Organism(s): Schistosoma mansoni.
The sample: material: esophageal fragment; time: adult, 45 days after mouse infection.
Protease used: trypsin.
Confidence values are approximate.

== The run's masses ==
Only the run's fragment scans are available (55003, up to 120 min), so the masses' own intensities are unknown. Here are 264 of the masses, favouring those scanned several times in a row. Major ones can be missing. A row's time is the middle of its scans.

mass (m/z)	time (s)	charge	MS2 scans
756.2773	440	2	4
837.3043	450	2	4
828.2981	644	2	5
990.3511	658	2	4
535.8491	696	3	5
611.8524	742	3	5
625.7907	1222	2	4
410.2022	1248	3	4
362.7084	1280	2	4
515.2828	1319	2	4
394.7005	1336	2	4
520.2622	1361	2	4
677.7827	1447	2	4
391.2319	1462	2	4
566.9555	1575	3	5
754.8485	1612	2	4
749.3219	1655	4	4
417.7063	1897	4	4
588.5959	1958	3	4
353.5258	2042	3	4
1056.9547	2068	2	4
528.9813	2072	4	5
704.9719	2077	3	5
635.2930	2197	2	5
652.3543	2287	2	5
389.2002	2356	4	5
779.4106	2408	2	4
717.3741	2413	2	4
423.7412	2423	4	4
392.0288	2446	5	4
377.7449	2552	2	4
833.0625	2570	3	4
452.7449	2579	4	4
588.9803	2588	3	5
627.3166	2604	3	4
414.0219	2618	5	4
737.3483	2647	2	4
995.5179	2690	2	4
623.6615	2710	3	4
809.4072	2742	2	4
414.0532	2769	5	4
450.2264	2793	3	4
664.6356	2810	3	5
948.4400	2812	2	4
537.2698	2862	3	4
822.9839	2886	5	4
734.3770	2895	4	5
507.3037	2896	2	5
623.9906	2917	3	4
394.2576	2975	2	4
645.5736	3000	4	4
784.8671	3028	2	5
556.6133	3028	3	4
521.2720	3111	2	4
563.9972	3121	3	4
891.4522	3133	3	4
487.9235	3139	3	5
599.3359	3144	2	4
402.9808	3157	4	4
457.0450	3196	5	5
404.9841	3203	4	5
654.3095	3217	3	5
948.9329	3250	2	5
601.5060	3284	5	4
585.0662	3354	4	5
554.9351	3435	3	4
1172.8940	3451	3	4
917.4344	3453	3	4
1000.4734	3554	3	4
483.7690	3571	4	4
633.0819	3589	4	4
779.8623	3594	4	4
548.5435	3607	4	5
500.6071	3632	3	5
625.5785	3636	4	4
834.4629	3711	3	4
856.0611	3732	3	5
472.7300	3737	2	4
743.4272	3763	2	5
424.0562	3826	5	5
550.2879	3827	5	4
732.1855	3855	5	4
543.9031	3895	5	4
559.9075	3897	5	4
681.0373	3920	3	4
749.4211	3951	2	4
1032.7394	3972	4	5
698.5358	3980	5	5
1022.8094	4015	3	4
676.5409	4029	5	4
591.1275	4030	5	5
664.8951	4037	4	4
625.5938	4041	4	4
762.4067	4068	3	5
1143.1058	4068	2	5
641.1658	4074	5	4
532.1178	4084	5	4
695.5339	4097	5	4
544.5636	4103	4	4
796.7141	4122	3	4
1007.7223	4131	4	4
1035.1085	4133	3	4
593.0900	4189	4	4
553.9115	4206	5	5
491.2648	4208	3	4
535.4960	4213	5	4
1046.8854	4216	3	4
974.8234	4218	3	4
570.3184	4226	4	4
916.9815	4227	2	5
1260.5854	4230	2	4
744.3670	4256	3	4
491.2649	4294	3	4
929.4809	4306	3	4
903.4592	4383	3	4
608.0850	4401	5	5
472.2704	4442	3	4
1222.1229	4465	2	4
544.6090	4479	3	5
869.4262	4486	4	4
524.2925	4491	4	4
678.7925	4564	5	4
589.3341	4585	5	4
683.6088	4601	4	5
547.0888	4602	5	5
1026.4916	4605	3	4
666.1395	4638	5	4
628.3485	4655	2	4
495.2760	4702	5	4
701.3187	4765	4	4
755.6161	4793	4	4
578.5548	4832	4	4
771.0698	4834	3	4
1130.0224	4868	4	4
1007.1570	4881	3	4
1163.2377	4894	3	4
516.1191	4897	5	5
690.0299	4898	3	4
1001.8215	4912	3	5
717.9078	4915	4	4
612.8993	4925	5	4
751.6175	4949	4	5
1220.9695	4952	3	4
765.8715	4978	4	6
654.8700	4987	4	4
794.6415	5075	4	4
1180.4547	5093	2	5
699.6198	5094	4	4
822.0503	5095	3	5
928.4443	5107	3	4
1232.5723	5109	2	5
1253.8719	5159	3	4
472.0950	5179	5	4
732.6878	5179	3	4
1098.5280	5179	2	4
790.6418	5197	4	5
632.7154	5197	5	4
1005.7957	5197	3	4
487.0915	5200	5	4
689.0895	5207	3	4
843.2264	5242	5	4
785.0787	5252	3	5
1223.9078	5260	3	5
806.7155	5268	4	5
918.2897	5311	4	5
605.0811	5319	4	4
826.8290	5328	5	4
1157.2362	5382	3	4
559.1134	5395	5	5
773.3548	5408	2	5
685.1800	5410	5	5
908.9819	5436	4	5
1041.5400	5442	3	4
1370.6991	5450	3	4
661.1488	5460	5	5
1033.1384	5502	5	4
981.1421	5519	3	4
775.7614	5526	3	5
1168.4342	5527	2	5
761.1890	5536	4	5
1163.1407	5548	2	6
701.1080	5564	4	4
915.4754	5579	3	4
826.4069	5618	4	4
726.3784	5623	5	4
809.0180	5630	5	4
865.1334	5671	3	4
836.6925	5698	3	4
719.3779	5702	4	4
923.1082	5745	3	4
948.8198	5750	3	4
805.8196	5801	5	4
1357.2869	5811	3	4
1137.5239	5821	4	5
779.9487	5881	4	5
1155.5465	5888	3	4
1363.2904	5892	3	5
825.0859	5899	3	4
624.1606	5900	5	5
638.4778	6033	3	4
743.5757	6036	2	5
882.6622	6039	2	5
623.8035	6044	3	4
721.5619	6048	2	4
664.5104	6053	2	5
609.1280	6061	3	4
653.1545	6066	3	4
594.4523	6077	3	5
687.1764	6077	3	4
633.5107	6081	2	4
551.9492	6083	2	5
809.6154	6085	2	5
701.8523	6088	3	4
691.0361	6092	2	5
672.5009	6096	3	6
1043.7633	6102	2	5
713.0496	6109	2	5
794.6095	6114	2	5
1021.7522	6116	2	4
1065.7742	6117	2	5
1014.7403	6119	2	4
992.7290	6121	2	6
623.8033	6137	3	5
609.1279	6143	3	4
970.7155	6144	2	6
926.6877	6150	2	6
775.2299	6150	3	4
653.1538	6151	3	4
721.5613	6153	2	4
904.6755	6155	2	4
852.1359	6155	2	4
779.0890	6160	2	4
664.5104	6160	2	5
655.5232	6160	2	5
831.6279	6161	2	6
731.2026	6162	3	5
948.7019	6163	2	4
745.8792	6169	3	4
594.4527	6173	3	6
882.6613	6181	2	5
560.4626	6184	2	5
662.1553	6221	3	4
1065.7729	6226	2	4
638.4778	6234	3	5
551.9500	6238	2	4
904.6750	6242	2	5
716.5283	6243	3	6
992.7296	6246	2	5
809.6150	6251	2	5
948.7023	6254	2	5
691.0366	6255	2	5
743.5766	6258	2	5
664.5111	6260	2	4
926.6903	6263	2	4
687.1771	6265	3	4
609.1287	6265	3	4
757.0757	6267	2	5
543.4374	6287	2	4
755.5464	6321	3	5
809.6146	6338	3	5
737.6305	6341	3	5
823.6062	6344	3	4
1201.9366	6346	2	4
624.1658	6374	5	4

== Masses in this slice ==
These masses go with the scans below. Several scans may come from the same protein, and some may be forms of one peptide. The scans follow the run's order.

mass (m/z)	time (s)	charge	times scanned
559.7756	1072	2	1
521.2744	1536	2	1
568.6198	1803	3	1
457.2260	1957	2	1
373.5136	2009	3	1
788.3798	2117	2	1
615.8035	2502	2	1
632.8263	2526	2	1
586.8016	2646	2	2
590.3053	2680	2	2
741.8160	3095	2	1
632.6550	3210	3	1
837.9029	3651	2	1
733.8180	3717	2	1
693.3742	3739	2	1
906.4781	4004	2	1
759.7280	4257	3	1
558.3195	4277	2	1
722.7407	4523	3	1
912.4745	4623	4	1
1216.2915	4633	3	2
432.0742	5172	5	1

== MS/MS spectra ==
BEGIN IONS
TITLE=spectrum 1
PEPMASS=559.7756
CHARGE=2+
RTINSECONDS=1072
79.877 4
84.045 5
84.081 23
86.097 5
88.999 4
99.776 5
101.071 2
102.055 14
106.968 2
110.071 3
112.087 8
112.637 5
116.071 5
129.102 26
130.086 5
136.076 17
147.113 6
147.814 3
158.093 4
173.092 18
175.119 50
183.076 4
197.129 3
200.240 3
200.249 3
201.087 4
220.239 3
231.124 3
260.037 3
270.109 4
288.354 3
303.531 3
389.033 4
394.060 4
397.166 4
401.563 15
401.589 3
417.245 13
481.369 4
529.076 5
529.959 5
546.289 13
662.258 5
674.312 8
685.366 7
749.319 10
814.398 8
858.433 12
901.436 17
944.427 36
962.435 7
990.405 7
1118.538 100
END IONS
Peptide: EASERELER, 95%
Fragment annotation: immonium E-H2O (84.045) | immonium L/I (86.097) | a1 (102.055) | immonium R-NH3 (112.087) | y1-NH3 (158.093) | a2 (173.092) | y1 (175.119) | b2-H2O (183.076) | b2 (201.087) | b3-H2O (270.109) | y3 (417.245) | y4 (546.289) | y5-NH3 (685.366) | y6-NH3 (814.398) | y7-NH3 (901.436) | b8 (944.427) | p (1118.538)

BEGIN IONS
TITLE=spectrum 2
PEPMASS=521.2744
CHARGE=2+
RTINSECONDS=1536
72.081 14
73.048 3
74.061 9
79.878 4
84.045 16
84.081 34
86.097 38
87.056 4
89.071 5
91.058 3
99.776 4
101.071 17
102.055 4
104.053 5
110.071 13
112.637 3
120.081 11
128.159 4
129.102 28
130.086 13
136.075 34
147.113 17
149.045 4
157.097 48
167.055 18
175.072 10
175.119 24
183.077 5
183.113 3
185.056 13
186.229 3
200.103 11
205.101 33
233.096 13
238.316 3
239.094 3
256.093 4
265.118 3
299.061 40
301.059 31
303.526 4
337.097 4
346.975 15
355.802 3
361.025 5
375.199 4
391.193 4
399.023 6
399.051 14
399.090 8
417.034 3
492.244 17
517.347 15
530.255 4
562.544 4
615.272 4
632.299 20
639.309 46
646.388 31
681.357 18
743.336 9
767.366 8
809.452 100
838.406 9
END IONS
Peptide: TMYETLRK, 98%
Fragment annotation: a1 (74.061) | immonium E-H2O (84.045) | immonium K-NH3 (84.081) | immonium L/I (86.097) | immonium E (102.055) | immonium M (104.053) | y1-H2O (129.102) | y1-NH3 (130.086) | immonium Y (136.075) | y1 (147.113) | a2 (205.101) | b2 (233.096) | y4 (517.347) | y5 (646.388) | y6 (809.452)

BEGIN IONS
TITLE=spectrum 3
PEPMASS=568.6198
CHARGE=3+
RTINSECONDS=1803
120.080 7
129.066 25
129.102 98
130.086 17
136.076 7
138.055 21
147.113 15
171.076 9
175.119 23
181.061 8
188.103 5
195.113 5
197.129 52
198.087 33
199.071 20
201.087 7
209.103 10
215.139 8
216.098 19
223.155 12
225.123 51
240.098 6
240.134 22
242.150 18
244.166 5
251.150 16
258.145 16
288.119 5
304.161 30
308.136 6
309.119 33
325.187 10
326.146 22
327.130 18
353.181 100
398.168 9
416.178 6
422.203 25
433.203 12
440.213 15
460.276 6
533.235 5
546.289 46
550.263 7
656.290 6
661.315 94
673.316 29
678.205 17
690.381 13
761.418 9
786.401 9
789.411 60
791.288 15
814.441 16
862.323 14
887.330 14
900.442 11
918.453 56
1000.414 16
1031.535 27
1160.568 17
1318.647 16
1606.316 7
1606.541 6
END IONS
Peptide: KEQSAEIEKDLEER, 99%
Fragment annotation: y1 (175.119) | b2-H2O (240.134) | b2 (258.145) | internal-SAE (288.119) | y2 (304.161) | y3-NH3 (416.178) | y3 (433.203) | y4 (546.289) | b6-NH3 (656.290) | y5 (661.315) | b6 (673.316) | b7 (786.401) | y6 (789.411) | y7-H2O (900.442) | y7 (918.453) | y8 (1031.535) | y9 (1160.568) | y11 (1318.647)

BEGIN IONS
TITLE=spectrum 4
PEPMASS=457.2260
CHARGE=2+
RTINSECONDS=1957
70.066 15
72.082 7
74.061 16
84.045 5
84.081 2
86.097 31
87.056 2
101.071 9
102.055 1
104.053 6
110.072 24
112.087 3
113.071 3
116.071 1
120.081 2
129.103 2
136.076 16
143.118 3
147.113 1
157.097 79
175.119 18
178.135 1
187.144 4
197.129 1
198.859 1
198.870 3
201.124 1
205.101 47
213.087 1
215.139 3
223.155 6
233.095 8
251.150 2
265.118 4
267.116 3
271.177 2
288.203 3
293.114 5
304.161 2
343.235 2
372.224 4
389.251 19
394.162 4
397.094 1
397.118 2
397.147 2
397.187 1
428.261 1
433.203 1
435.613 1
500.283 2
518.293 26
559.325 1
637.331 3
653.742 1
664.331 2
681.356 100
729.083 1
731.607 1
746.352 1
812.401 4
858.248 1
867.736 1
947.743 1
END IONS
Relative to scan 2, this peptide measures about 128.10 Da lighter. Shared peaks include scan 2's b2. Shifted by that mass: scan 2's y4 to 389.251 (y3 here), y5 to 518.293 (y4 here), y6 to 681.356 (y5 here).
Peptide: TMYETLR, 99%
Fragment annotation: a1 (74.061) | immonium E-H2O (84.045) | immonium L/I (86.097) | immonium E (102.055) | immonium M (104.053) | immonium R-NH3 (112.087) | immonium Y (136.076) | y1 (175.119) | internal-TL-CO (187.144) | internal-TL-H2O (197.129) | a2 (205.101) | internal-TL (215.139) | b2 (233.095) | internal-YE-CO (265.118) | y2-NH3 (271.177) | y2 (288.203) | internal-YE (293.114) | y3-NH3 (372.224) | y3 (389.251) | internal-YET (394.162) | y4-H2O (500.283) | y4 (518.293) | y5-NH3 (664.331) | y5 (681.356) | y6 (812.401)

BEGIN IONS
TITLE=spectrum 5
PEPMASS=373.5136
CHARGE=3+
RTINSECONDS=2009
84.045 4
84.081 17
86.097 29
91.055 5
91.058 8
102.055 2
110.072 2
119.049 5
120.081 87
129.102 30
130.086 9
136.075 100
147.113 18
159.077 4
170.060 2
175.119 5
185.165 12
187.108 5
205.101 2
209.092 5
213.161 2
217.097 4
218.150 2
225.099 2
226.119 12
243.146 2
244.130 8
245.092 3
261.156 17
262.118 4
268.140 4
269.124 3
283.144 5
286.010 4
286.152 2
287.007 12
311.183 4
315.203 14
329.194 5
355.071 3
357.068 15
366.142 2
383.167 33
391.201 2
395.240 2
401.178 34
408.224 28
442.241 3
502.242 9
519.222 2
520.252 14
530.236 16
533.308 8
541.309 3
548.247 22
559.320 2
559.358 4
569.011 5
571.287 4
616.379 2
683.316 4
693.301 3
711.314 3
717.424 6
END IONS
Peptide: ERDFYFNK, 99%
Fragment annotation: immonium E-H2O (84.045) | immonium K-NH3 (84.081) | a1 (102.055) | immonium F (120.081) | y1-H2O (129.102) | y1-NH3 (130.086) | immonium Y (136.075) | y1 (147.113) | y2-H2O (243.146) | y2-NH3 (244.130) | y2 (261.156) | internal-FN (262.118) | b2-H2O (268.140) | b2-NH3 (269.124) | b2 (286.152) | b3-H2O (383.167) | y3-NH3 (391.201) | b3 (401.178) | y3 (408.224) | a4 (520.252) | b4-H2O (530.236) | b4 (548.247) | y4 (571.287) | a5 (683.316) | b5-H2O (693.301) | b5 (711.314)

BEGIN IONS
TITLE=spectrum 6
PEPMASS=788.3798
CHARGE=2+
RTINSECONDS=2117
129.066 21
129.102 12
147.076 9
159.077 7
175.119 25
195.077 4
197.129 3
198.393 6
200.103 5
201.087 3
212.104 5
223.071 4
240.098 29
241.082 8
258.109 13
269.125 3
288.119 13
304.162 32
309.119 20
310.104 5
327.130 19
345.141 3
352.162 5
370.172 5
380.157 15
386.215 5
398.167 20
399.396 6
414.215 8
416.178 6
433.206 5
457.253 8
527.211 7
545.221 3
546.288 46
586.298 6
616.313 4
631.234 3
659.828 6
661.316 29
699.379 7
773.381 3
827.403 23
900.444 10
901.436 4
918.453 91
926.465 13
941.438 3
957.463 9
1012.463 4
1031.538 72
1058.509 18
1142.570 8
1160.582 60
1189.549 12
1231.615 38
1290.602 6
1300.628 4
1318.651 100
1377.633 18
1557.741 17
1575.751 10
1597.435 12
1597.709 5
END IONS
Compared with scan 3, the neutral mass is about 128.09 Da lighter. Shared peaks include that scan's y2, y3, y4, y5, y7, y8, y9 and y11. Moved by the same mass: that scan's b6 to 545.221 (b5 here).
Peptide: EQSAEIEKDLEER, 99%
Fragment annotation: internal-SA (159.077) | y1 (175.119) | internal-AE (201.087) | b2-H2O (240.098) | b2-NH3 (241.082) | b2 (258.109) | internal-SAE (288.119) | y2 (304.162) | b3-H2O (327.130) | b3 (345.141) | b4-H2O (398.167) | b4 (416.178) | y3 (433.206) | b5-H2O (527.211) | b5 (545.221) | y4 (546.288) | y10(2+) (616.313) | y11(2+) (659.828) | y5 (661.316) | y7-H2O (900.444) | y7 (918.453) | b9-H2O (1012.463) | y8 (1031.538) | y9-H2O (1142.570) | y9 (1160.582) | y10 (1231.615) | y11-H2O (1300.628) | y11 (1318.651) | p (1575.751)

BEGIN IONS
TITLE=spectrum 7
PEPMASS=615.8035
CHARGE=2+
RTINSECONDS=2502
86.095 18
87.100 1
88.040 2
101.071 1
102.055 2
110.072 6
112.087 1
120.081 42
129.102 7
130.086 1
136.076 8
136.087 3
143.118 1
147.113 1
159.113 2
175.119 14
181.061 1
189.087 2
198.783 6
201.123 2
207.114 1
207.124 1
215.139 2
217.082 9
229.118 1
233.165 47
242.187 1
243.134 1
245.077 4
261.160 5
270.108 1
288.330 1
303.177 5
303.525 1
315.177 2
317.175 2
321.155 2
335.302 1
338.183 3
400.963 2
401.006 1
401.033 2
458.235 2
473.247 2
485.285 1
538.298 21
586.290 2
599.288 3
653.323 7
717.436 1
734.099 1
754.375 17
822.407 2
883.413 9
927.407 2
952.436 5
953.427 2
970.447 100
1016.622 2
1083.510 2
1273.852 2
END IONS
Peptide: FISETDSIYR, 99%
Fragment annotation: immonium L/I (86.095) | immonium D (88.040) | immonium E (102.055) | immonium R-NH3 (112.087) | immonium F (120.081) | immonium Y (136.076) | y1 (175.119) | internal-SE-CO (189.087) | internal-IS (201.123) | internal-SE (217.082) | a2 (233.165) | b2 (261.160) | y2-NH3 (321.155) | y2 (338.183) | y4 (538.298) | y5 (653.323) | y6 (754.375) | y7 (883.413) | y8-H2O (952.436) | y8-NH3 (953.427) | y8 (970.447)

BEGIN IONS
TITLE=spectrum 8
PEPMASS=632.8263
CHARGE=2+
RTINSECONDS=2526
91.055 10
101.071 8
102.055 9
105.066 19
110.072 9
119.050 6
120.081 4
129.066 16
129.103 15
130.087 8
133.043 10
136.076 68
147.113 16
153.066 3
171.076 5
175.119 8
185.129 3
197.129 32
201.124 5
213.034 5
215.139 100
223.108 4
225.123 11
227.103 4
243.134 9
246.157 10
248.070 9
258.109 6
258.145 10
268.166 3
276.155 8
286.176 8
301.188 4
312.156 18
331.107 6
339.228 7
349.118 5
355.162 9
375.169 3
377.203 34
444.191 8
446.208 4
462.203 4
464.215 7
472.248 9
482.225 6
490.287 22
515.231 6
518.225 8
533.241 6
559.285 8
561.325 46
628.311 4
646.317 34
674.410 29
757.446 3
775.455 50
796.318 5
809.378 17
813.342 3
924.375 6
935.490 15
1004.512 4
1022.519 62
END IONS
Peptide: EISC[+57.0215]TLALTEK, 99%
Fragment annotation: a1 (102.055) | y1-H2O (129.103) | y1-NH3 (130.087) | immonium C(cam) (133.043) | y1 (147.113) | internal-LA (185.129) | internal-IS (201.124) | a2 (215.139) | b2-H2O (225.123) | b2 (243.134) | internal-SC[+57.0215] (248.070) | y2-H2O (258.145) | internal-TLA-H2O (268.166) | y2 (276.155) | internal-TLA (286.176) | b3-H2O (312.156) | internal-SC[+57.0215]T-H2O (331.107) | internal-SC[+57.0215]T (349.118) | internal-C[+57.0215]TL (375.169) | y3 (377.203) | internal-C[+57.0215]TLA (446.208) | internal-ISC[+57.0215]T (462.203) | y4 (490.287) | y5 (561.325) | y6 (674.410) | y7-H2O (757.446) | y7 (775.455) | y8 (935.490) | y9-H2O (1004.512) | y9 (1022.519)

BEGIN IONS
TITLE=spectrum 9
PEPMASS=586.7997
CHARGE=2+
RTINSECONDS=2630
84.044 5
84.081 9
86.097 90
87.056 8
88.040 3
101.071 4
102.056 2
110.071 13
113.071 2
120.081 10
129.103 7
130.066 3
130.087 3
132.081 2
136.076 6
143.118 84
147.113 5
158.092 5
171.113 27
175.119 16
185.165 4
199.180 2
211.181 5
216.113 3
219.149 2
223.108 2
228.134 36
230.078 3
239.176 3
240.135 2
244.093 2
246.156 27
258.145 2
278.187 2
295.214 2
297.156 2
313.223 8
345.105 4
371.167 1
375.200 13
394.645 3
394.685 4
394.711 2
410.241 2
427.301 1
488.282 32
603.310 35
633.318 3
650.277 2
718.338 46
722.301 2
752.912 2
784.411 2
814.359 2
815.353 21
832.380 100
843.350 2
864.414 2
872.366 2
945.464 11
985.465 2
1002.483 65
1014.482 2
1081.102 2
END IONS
Peptide: GLGLNDDLEAR, 99%
Fragment annotation: immonium E-H2O (84.044) | immonium L/I (86.097) | immonium N (87.056) | immonium D (88.040) | immonium E (102.056) | a2 (143.118) | y1-NH3 (158.092) | b2 (171.113) | y1 (175.119) | b3 (228.134) | internal-ND (230.078) | y2 (246.156) | internal-NDD (345.105) | y3 (375.200) | y4 (488.282) | y5 (603.310) | y6 (718.338) | y7-NH3 (815.353) | y7 (832.380) | y8 (945.464) | y9-NH3 (985.465) | y9 (1002.483)

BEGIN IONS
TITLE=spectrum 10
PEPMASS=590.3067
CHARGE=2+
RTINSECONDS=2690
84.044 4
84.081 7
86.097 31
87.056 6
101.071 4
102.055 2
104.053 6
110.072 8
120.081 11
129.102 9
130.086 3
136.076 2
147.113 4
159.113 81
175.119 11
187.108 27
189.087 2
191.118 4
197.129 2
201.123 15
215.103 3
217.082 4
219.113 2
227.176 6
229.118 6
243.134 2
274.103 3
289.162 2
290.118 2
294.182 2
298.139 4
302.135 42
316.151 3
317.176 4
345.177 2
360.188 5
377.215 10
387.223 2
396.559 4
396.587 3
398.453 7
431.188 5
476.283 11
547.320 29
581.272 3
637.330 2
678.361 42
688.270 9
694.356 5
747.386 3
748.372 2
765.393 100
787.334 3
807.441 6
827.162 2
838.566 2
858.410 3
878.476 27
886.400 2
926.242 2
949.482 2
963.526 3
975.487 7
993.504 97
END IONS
Peptide: SVDLSMAVTTR, 99%
Fragment annotation: immonium L/I (86.097) | immonium M (104.053) | a2 (159.113) | y1 (175.119) | b2 (187.108) | internal-LS (201.123) | internal-VD (215.103) | internal-DL (229.118) | internal-SMA (290.118) | internal-DLS-H2O (298.139) | b3 (302.135) | internal-DLS (316.151) | y3-NH3 (360.188) | y3 (377.215) | y4 (476.283) | y5 (547.320) | y6 (678.361) | y7-H2O (747.386) | y7-NH3 (748.372) | y7 (765.393) | y8 (878.476) | y9-H2O (975.487) | y9 (993.504)

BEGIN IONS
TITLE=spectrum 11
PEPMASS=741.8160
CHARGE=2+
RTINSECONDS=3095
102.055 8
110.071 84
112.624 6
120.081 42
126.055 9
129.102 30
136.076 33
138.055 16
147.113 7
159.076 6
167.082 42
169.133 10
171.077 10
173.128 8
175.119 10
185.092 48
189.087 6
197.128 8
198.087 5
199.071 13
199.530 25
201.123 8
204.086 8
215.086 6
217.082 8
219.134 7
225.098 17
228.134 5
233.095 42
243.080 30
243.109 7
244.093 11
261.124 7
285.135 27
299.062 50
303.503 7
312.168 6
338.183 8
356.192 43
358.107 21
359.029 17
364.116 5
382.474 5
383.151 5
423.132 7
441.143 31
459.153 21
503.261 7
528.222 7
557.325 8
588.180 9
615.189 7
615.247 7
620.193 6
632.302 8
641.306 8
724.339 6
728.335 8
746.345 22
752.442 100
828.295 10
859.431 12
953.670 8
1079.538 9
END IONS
Peptide: EMDTM[+15.9949]INEFHSI, 99%
Fragment annotation: a1 (102.055) | immonium H (110.071) | immonium F (120.081) | y2-H2O (201.123) | y2 (219.134) | a2 (233.095) | b2-H2O (243.080) | y3-H2O (338.183) | y3 (356.192) | b3-H2O (358.107) | internal-DTM[+15.9949] (364.116) | b4-H2O (459.153) | y4 (503.261) | internal-NEFH (528.222) | y5 (632.302) | y6-H2O (728.335) | y6 (746.345) | y7 (859.431)

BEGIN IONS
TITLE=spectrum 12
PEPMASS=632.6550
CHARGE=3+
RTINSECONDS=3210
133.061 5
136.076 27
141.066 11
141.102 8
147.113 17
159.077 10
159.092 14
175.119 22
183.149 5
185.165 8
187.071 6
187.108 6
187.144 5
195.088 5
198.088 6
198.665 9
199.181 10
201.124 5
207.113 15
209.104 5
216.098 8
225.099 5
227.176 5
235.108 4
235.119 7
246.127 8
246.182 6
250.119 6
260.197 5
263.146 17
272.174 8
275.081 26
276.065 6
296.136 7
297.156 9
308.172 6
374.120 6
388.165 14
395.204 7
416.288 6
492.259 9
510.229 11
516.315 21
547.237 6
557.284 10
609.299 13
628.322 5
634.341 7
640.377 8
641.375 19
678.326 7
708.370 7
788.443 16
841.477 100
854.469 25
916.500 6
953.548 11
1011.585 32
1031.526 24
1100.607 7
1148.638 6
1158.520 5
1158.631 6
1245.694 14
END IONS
Peptide: GTNYQSPHGIPIDLLDR, 90%
Fragment annotation: immonium Y (136.076) | b2-H2O (141.066) | b2 (159.077) | y1 (175.119) | internal-HGI (308.172) | y4 (516.315) | y7 (841.477) | y9 (1011.585) | y10 (1148.638) | y11 (1245.694)

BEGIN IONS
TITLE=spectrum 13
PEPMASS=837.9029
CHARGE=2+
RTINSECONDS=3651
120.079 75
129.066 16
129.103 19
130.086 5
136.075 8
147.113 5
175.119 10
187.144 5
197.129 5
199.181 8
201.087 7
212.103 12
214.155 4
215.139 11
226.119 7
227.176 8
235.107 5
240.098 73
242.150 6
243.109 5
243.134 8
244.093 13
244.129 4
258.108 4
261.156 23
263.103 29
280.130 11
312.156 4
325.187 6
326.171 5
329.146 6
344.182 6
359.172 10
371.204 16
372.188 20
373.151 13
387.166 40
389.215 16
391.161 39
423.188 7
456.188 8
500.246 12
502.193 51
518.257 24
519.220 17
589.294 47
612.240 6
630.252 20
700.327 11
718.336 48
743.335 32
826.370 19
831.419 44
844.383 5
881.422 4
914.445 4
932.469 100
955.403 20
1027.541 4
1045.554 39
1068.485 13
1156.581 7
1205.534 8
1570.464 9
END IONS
Peptide: [-17.0265]-QQFDQLTLEAEQNK, 99%
Fragment annotation: immonium F (120.079) | y1-H2O (129.103) | y1-NH3 (130.086) | y1 (147.113) | internal-LT-CO (187.144) | internal-LT-H2O (197.129) | internal-EA (201.087) | a2 (212.103) | internal-QL-CO (214.155) | internal-LT (215.139) | internal-FD-CO (235.107) | b2 (240.098) | internal-QL (242.150) | internal-QN (243.109) | internal-LE (243.134) | internal-DQ (244.093) | y2-NH3 (244.129) | internal-EQ (258.108) | y2 (261.156) | internal-FD (263.103) | internal-TLE-H2O (326.171) | internal-AEQ (329.146) | internal-TLE (344.182) | a3 (359.172) | y3-H2O (371.204) | y3-NH3 (372.188) | b3 (387.166) | y3 (389.215) | internal-QFD (391.161) | y4-H2O (500.246) | b4 (502.193) | y4 (518.257) | internal-QFDQ (519.220) | y5 (589.294) | b5-H2O (612.240) | b5 (630.252) | y6-H2O (700.327) | y6 (718.336) | b6 (743.335) | b7-H2O (826.370) | y7 (831.419) | b7 (844.383) | y8 (932.469) | y9-H2O (1027.541) | y9 (1045.554) | y10-NH3 (1156.581)

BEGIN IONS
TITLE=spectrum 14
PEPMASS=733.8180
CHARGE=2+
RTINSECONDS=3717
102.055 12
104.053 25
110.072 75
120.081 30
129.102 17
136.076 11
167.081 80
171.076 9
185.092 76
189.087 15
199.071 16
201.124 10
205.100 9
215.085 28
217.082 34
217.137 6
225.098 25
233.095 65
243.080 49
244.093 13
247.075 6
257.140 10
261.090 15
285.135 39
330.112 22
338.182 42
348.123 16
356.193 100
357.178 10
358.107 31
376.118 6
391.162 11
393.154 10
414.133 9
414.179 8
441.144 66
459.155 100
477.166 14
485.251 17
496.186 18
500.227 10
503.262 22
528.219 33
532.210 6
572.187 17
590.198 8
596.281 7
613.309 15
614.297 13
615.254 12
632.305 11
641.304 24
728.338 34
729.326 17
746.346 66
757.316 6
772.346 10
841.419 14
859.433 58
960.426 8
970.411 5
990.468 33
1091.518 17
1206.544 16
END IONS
Compared with scan 11, the neutral mass is about 16.00 Da lighter. The peaks in common include scan 11's y3, y4, y5, y6 and y7.
Peptide: EMDTMINEFHSI, 99%
Fragment annotation: a1 (102.055) | immonium M (104.053) | immonium H (110.072) | immonium F (120.081) | internal-DT-CO (189.087) | internal-DT-H2O (199.071) | y2-H2O (201.124) | internal-DT (217.082) | internal-HS (225.098) | a2 (233.095) | b2-H2O (243.080) | internal-NE (244.093) | internal-MD (247.075) | internal-FH-CO (257.140) | b2 (261.090) | internal-FH (285.135) | y3-H2O (338.182) | a3 (348.123) | y3 (356.193) | internal-INE (357.178) | b3-H2O (358.107) | b3 (376.118) | internal-NEF (391.162) | internal-EFH (414.179) | b4-H2O (459.155) | b4 (477.166) | y4-H2O (485.251) | y4 (503.262) | internal-NEFH (528.219) | b5-H2O (590.198) | y5-H2O (614.297) | y5 (632.305) | y6-H2O (728.338) | y6-NH3 (729.326) | y6 (746.346) | y7-H2O (841.419) | y7 (859.433) | y8 (990.468) | y9 (1091.518) | y10 (1206.544)

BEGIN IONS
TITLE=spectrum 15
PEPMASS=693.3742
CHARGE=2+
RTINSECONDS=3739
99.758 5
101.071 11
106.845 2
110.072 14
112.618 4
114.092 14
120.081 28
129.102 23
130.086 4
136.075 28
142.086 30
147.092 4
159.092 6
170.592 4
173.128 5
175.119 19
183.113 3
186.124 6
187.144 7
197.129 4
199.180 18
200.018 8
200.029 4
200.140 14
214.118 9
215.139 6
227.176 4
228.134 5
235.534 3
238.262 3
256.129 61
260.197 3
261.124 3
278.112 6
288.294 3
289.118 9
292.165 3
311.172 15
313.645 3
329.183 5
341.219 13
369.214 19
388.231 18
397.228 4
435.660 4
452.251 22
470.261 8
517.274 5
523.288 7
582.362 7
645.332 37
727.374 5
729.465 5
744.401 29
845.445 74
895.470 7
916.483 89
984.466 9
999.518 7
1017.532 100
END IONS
Peptide: [+42.0106]-VNLTATVQEAAAR, 99%
Fragment annotation: immonium Q (101.071) | a1 (114.092) | b1 (142.086) | y1 (175.119) | internal-LT-CO (187.144) | internal-LT-H2O (197.129) | internal-AAA (214.118) | internal-LT (215.139) | a2 (228.134) | b2 (256.129) | internal-NLT-H2O (311.172) | internal-NLT (329.183) | a3 (341.219) | b3 (369.214) | y4 (388.231) | b4-H2O (452.251) | b4 (470.261) | y5 (517.274) | b5-H2O (523.288) | y6 (645.332) | y7-NH3 (727.374) | y7 (744.401) | y8 (845.445) | y9 (916.483) | y10-H2O (999.518) | y10 (1017.532)

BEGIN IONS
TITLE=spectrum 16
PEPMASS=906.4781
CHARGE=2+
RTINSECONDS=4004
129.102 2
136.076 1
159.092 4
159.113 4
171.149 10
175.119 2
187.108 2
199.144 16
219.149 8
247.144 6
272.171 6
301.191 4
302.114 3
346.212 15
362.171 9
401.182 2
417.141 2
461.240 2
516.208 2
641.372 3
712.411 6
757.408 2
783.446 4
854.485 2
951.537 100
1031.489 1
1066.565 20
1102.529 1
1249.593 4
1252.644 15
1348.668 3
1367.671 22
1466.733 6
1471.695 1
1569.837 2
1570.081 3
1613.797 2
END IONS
Peptide: VVFVDWDPAAAQLQPR, 99%
Fragment annotation: immonium W (159.092) | a2 (171.149) | y1 (175.119) | b2 (199.144) | internal-VF-CO (219.149) | internal-VF (247.144) | y2 (272.171) | internal-DW (302.114) | b3 (346.212) | internal-FVD (362.171) | internal-VDW (401.182) | internal-DWD (417.141) | internal-VFVD (461.240) | internal-VDWD (516.208) | y5 (641.372) | y6 (712.411) | y7 (783.446) | y8 (854.485) | y9 (951.537) | y10 (1066.565) | y11 (1252.644) | y12 (1367.671) | y13 (1466.733) | y14 (1613.797)

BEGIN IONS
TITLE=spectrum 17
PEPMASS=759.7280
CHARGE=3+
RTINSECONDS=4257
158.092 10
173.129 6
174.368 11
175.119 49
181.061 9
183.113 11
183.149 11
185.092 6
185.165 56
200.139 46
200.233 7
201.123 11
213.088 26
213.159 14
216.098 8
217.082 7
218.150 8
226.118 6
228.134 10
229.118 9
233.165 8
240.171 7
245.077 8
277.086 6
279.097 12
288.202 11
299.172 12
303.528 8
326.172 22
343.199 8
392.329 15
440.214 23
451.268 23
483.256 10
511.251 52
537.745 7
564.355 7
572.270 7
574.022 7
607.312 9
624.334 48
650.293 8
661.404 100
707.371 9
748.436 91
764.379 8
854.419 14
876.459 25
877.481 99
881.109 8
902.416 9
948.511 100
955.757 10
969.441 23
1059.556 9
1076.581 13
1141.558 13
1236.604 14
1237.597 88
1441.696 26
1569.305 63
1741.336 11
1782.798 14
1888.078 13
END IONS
Peptide: LVPDLNAIYDSQAESPIYLR, 99%
Fragment annotation: y1-NH3 (158.092) | y1 (175.119) | internal-SP (185.092) | a2 (185.165) | internal-LN-CO (200.139) | internal-DL-CO (201.123) | internal-PD (213.088) | b2 (213.159) | internal-SQ (216.098) | internal-ES (217.082) | internal-LN (228.134) | internal-DL (229.118) | internal-YD (279.097) | y2 (288.202) | internal-LNA (299.172) | internal-PDL (326.172) | internal-PDLN (440.214) | y3 (451.268) | internal-PDLNA (511.251) | y4 (564.355) | internal-PDLNAI (624.334) | y5 (661.404) | y6 (748.436) | y7 (877.481) | y8 (948.511) | y9-NH3 (1059.556) | y9 (1076.581) | y12 (1441.696)

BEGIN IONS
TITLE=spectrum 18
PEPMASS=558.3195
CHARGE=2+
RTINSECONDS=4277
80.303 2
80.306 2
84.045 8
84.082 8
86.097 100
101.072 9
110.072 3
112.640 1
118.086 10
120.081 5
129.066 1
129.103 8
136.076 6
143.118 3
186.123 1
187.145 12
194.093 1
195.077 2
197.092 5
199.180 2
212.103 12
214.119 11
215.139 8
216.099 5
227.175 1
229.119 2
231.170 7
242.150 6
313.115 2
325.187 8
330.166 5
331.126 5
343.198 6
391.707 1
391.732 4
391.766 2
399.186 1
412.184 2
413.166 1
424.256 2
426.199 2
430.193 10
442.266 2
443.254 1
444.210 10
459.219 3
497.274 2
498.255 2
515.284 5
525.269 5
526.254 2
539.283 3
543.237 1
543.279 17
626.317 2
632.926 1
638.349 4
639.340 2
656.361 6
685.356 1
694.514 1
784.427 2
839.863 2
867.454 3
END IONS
Peptide: VNTDIIQTLV, 99%
Fragment annotation: immonium Q-NH3 (84.045) | immonium L/I (86.097) | immonium Q (101.072) | y1 (118.086) | a2 (186.123) | internal-TL-CO (187.145) | b2-NH3 (197.092) | internal-II-CO (199.180) | b2 (214.119) | internal-TL (215.139) | internal-NT (216.099) | internal-II (227.175) | internal-DI (229.119) | y2 (231.170) | internal-IQ (242.150) | internal-NTD-H2O (313.115) | internal-IQT-H2O (325.187) | internal-TDI (330.166) | internal-NTD (331.126) | internal-IQT (343.198) | b4-H2O (412.184) | b4-NH3 (413.166) | b4 (430.193) | y4-H2O (442.266) | y4-NH3 (443.254) | internal-NTDI (444.210) | a5 (515.284) | b5-H2O (525.269) | b5-NH3 (526.254) | b5 (543.279) | b6-H2O (638.349) | b6-NH3 (639.340) | b6 (656.361) | b7 (784.427) | b8-H2O (867.454)

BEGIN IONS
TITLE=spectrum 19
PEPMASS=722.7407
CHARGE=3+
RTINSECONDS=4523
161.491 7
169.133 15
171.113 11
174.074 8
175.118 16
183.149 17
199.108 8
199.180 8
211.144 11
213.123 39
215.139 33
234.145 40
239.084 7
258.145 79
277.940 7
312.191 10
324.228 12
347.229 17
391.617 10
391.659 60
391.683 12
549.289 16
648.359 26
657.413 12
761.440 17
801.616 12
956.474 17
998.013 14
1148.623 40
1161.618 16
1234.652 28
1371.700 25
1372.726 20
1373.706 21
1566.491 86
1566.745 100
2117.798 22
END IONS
Peptide: SGLLTPILHSADSLIVSDISK, 90%
Fragment annotation: y2 (234.145) | b3 (258.145) | internal-LTP (312.191) | internal-PIL (324.228) | y3 (347.229) | y5 (549.289) | y6 (648.359) | y7 (761.440) | y12 (1234.652) | y13 (1371.700)

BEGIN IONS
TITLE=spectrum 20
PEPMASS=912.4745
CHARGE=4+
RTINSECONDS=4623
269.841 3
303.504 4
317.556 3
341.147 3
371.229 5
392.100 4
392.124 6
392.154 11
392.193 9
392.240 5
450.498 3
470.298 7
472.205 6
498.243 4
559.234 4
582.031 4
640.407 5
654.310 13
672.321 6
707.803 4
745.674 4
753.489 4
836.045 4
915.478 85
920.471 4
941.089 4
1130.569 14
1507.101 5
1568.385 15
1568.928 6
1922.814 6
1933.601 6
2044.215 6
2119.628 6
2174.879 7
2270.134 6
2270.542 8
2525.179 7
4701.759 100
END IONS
Peptide: VGSLIAVLATPDEHWQEVAASAASLSQPSTADSIPK, 60%
Fragment annotation: internal-GSLI (371.229) | b5 (470.298) | internal-PSTAD (472.205) | internal-PSTADS (559.234) | b7 (640.407) | b8 (753.489) | y9 (915.478) | y11 (1130.569)

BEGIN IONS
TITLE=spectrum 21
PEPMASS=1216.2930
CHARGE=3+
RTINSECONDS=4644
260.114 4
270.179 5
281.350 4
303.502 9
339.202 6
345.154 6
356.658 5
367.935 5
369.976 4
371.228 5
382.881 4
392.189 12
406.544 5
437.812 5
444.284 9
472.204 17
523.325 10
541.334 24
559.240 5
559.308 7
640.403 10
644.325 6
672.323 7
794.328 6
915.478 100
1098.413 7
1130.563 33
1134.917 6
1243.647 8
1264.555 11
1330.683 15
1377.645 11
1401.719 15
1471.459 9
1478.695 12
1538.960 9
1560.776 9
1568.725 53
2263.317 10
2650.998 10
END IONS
Peptide: VGSLIAVLATPDEHWQEVAASAASLSQPSTADSIPK, 90%
Fragment annotation: b4-H2O (339.202) | internal-GSLI (371.228) | y4 (444.284) | internal-PSTAD (472.204) | b6-H2O (523.325) | b6 (541.334) | y5 (559.308) | b7 (640.403) | y9 (915.478) | y11 (1130.563) | y12 (1243.647) | y13 (1330.683) | y14 (1401.719)

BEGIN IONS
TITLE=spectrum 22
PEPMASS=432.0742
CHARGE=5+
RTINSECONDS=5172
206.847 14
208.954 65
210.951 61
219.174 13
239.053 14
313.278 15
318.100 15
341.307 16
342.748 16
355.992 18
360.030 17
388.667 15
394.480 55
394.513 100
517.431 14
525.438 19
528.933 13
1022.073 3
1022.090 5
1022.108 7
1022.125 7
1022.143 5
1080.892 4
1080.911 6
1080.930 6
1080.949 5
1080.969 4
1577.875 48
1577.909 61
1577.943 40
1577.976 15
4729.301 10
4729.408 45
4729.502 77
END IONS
Peptide: none found

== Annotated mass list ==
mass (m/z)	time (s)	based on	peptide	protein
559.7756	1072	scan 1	EASERELER	Arginine/serine-rich splicing factor, putative (G4LWC0)
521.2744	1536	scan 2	TMYETLRK	Tropomyosin-1 (A0A5K4FBW8)
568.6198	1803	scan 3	KEQSAEIEKDLEER	Tropomyosin-1 (A0A5K4FBW8)
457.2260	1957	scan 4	TMYETLR	Tropomyosin-1 (A0A5K4FBW8)
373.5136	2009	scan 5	ERDFYFNK	Microtubule-associated protein RP/EB family member 1 (G4VQH7)
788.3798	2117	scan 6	EQSAEIEKDLEER	Tropomyosin-1 (A0A5K4FBW8)
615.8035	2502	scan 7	FISETDSIYR	Programmed cell death protein 4 (G4M0A0)
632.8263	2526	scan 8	EISC[+57.0215]TLALTEK	Tropomyosin-1 (A0A5K4FBW8)
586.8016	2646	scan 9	GLGLNDDLEAR	RuvB-like helicase (A0A3Q0KM13)
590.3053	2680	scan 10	SVDLSMAVTTR	Dihydrolipoamide acetyltransferase component of pyruvate dehydrogenase complex (A0A3Q0KH03)
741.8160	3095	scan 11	EMDTM[+15.9949]INEFHSI	Tropomyosin-1 (A0A5K4FBW8)
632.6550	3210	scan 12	GTNYQSPHGIPIDLLDR	RuvB-like helicase (A0A3Q0KM13)
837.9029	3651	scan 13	[-17.0265]-QQFDQLTLEAEQNK	Microtubule-associated protein RP/EB family member 1 (G4VQH7)
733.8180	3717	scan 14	EMDTMINEFHSI	Tropomyosin-1 (A0A5K4FBW8)
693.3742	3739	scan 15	[+42.0106]-VNLTATVQEAAAR	RuvB-like helicase (A0A3Q0KM13)
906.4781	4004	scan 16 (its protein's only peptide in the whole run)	VVFVDWDPAAAQLQPR	Mitochondrial import inner membrane translocase subunit TIM50 (G4VQ87) (rests on one peptide)
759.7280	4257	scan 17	LVPDLNAIYDSQAESPIYLR	Dihydrolipoamide acetyltransferase component of pyruvate dehydrogenase complex (A0A3Q0KH03)
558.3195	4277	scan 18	VNTDIIQTLV	Dihydrolipoamide acetyltransferase component of pyruvate dehydrogenase complex (A0A3Q0KH03)
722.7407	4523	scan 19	SGLLTPILHSADSLIVSDISK	Dihydrolipoamide acetyltransferase component of pyruvate dehydrogenase complex (A0A3Q0KH03)
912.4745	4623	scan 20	VGSLIAVLATPDEHWQEVAASAASLSQPSTADSIPK (uncertain)	Dihydrolipoamide acetyltransferase component of pyruvate dehydrogenase complex (A0A3Q0KH03), if the peptide is right
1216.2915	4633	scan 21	VGSLIAVLATPDEHWQEVAASAASLSQPSTADSIPK	Dihydrolipoamide acetyltransferase component of pyruvate dehydrogenase complex (A0A3Q0KH03)
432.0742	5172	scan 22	unknown	-

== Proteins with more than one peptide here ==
- Scans 2, 3, 4, 6, 8, 11 and 14: 6 peptides of Tropomyosin-1 (A0A5K4FBW8). These scans cover residues 128-138, 175-188 and 229-248 of its 248 residues.
- Scans 5 and 13: 2 peptides of Microtubule-associated protein RP/EB family member 1 (G4VQH7). These scans cover residues 205-218 and 227-234 of its 276 residues.
- Scans 9, 12 and 15: 3 peptides of RuvB-like helicase (A0A3Q0KM13). These scans cover residues 2-14, 30-40 and 337-353 of its 469 residues.
- Scans 10, 17, 18, 19 and 21: 5 peptides of Dihydrolipoamide acetyltransferase component of pyruvate dehydrogenase complex (A0A3Q0KH03). These scans cover residues 94-129, 283-334 and 474-483 of its 483 residues. Scan 20 may belong here too.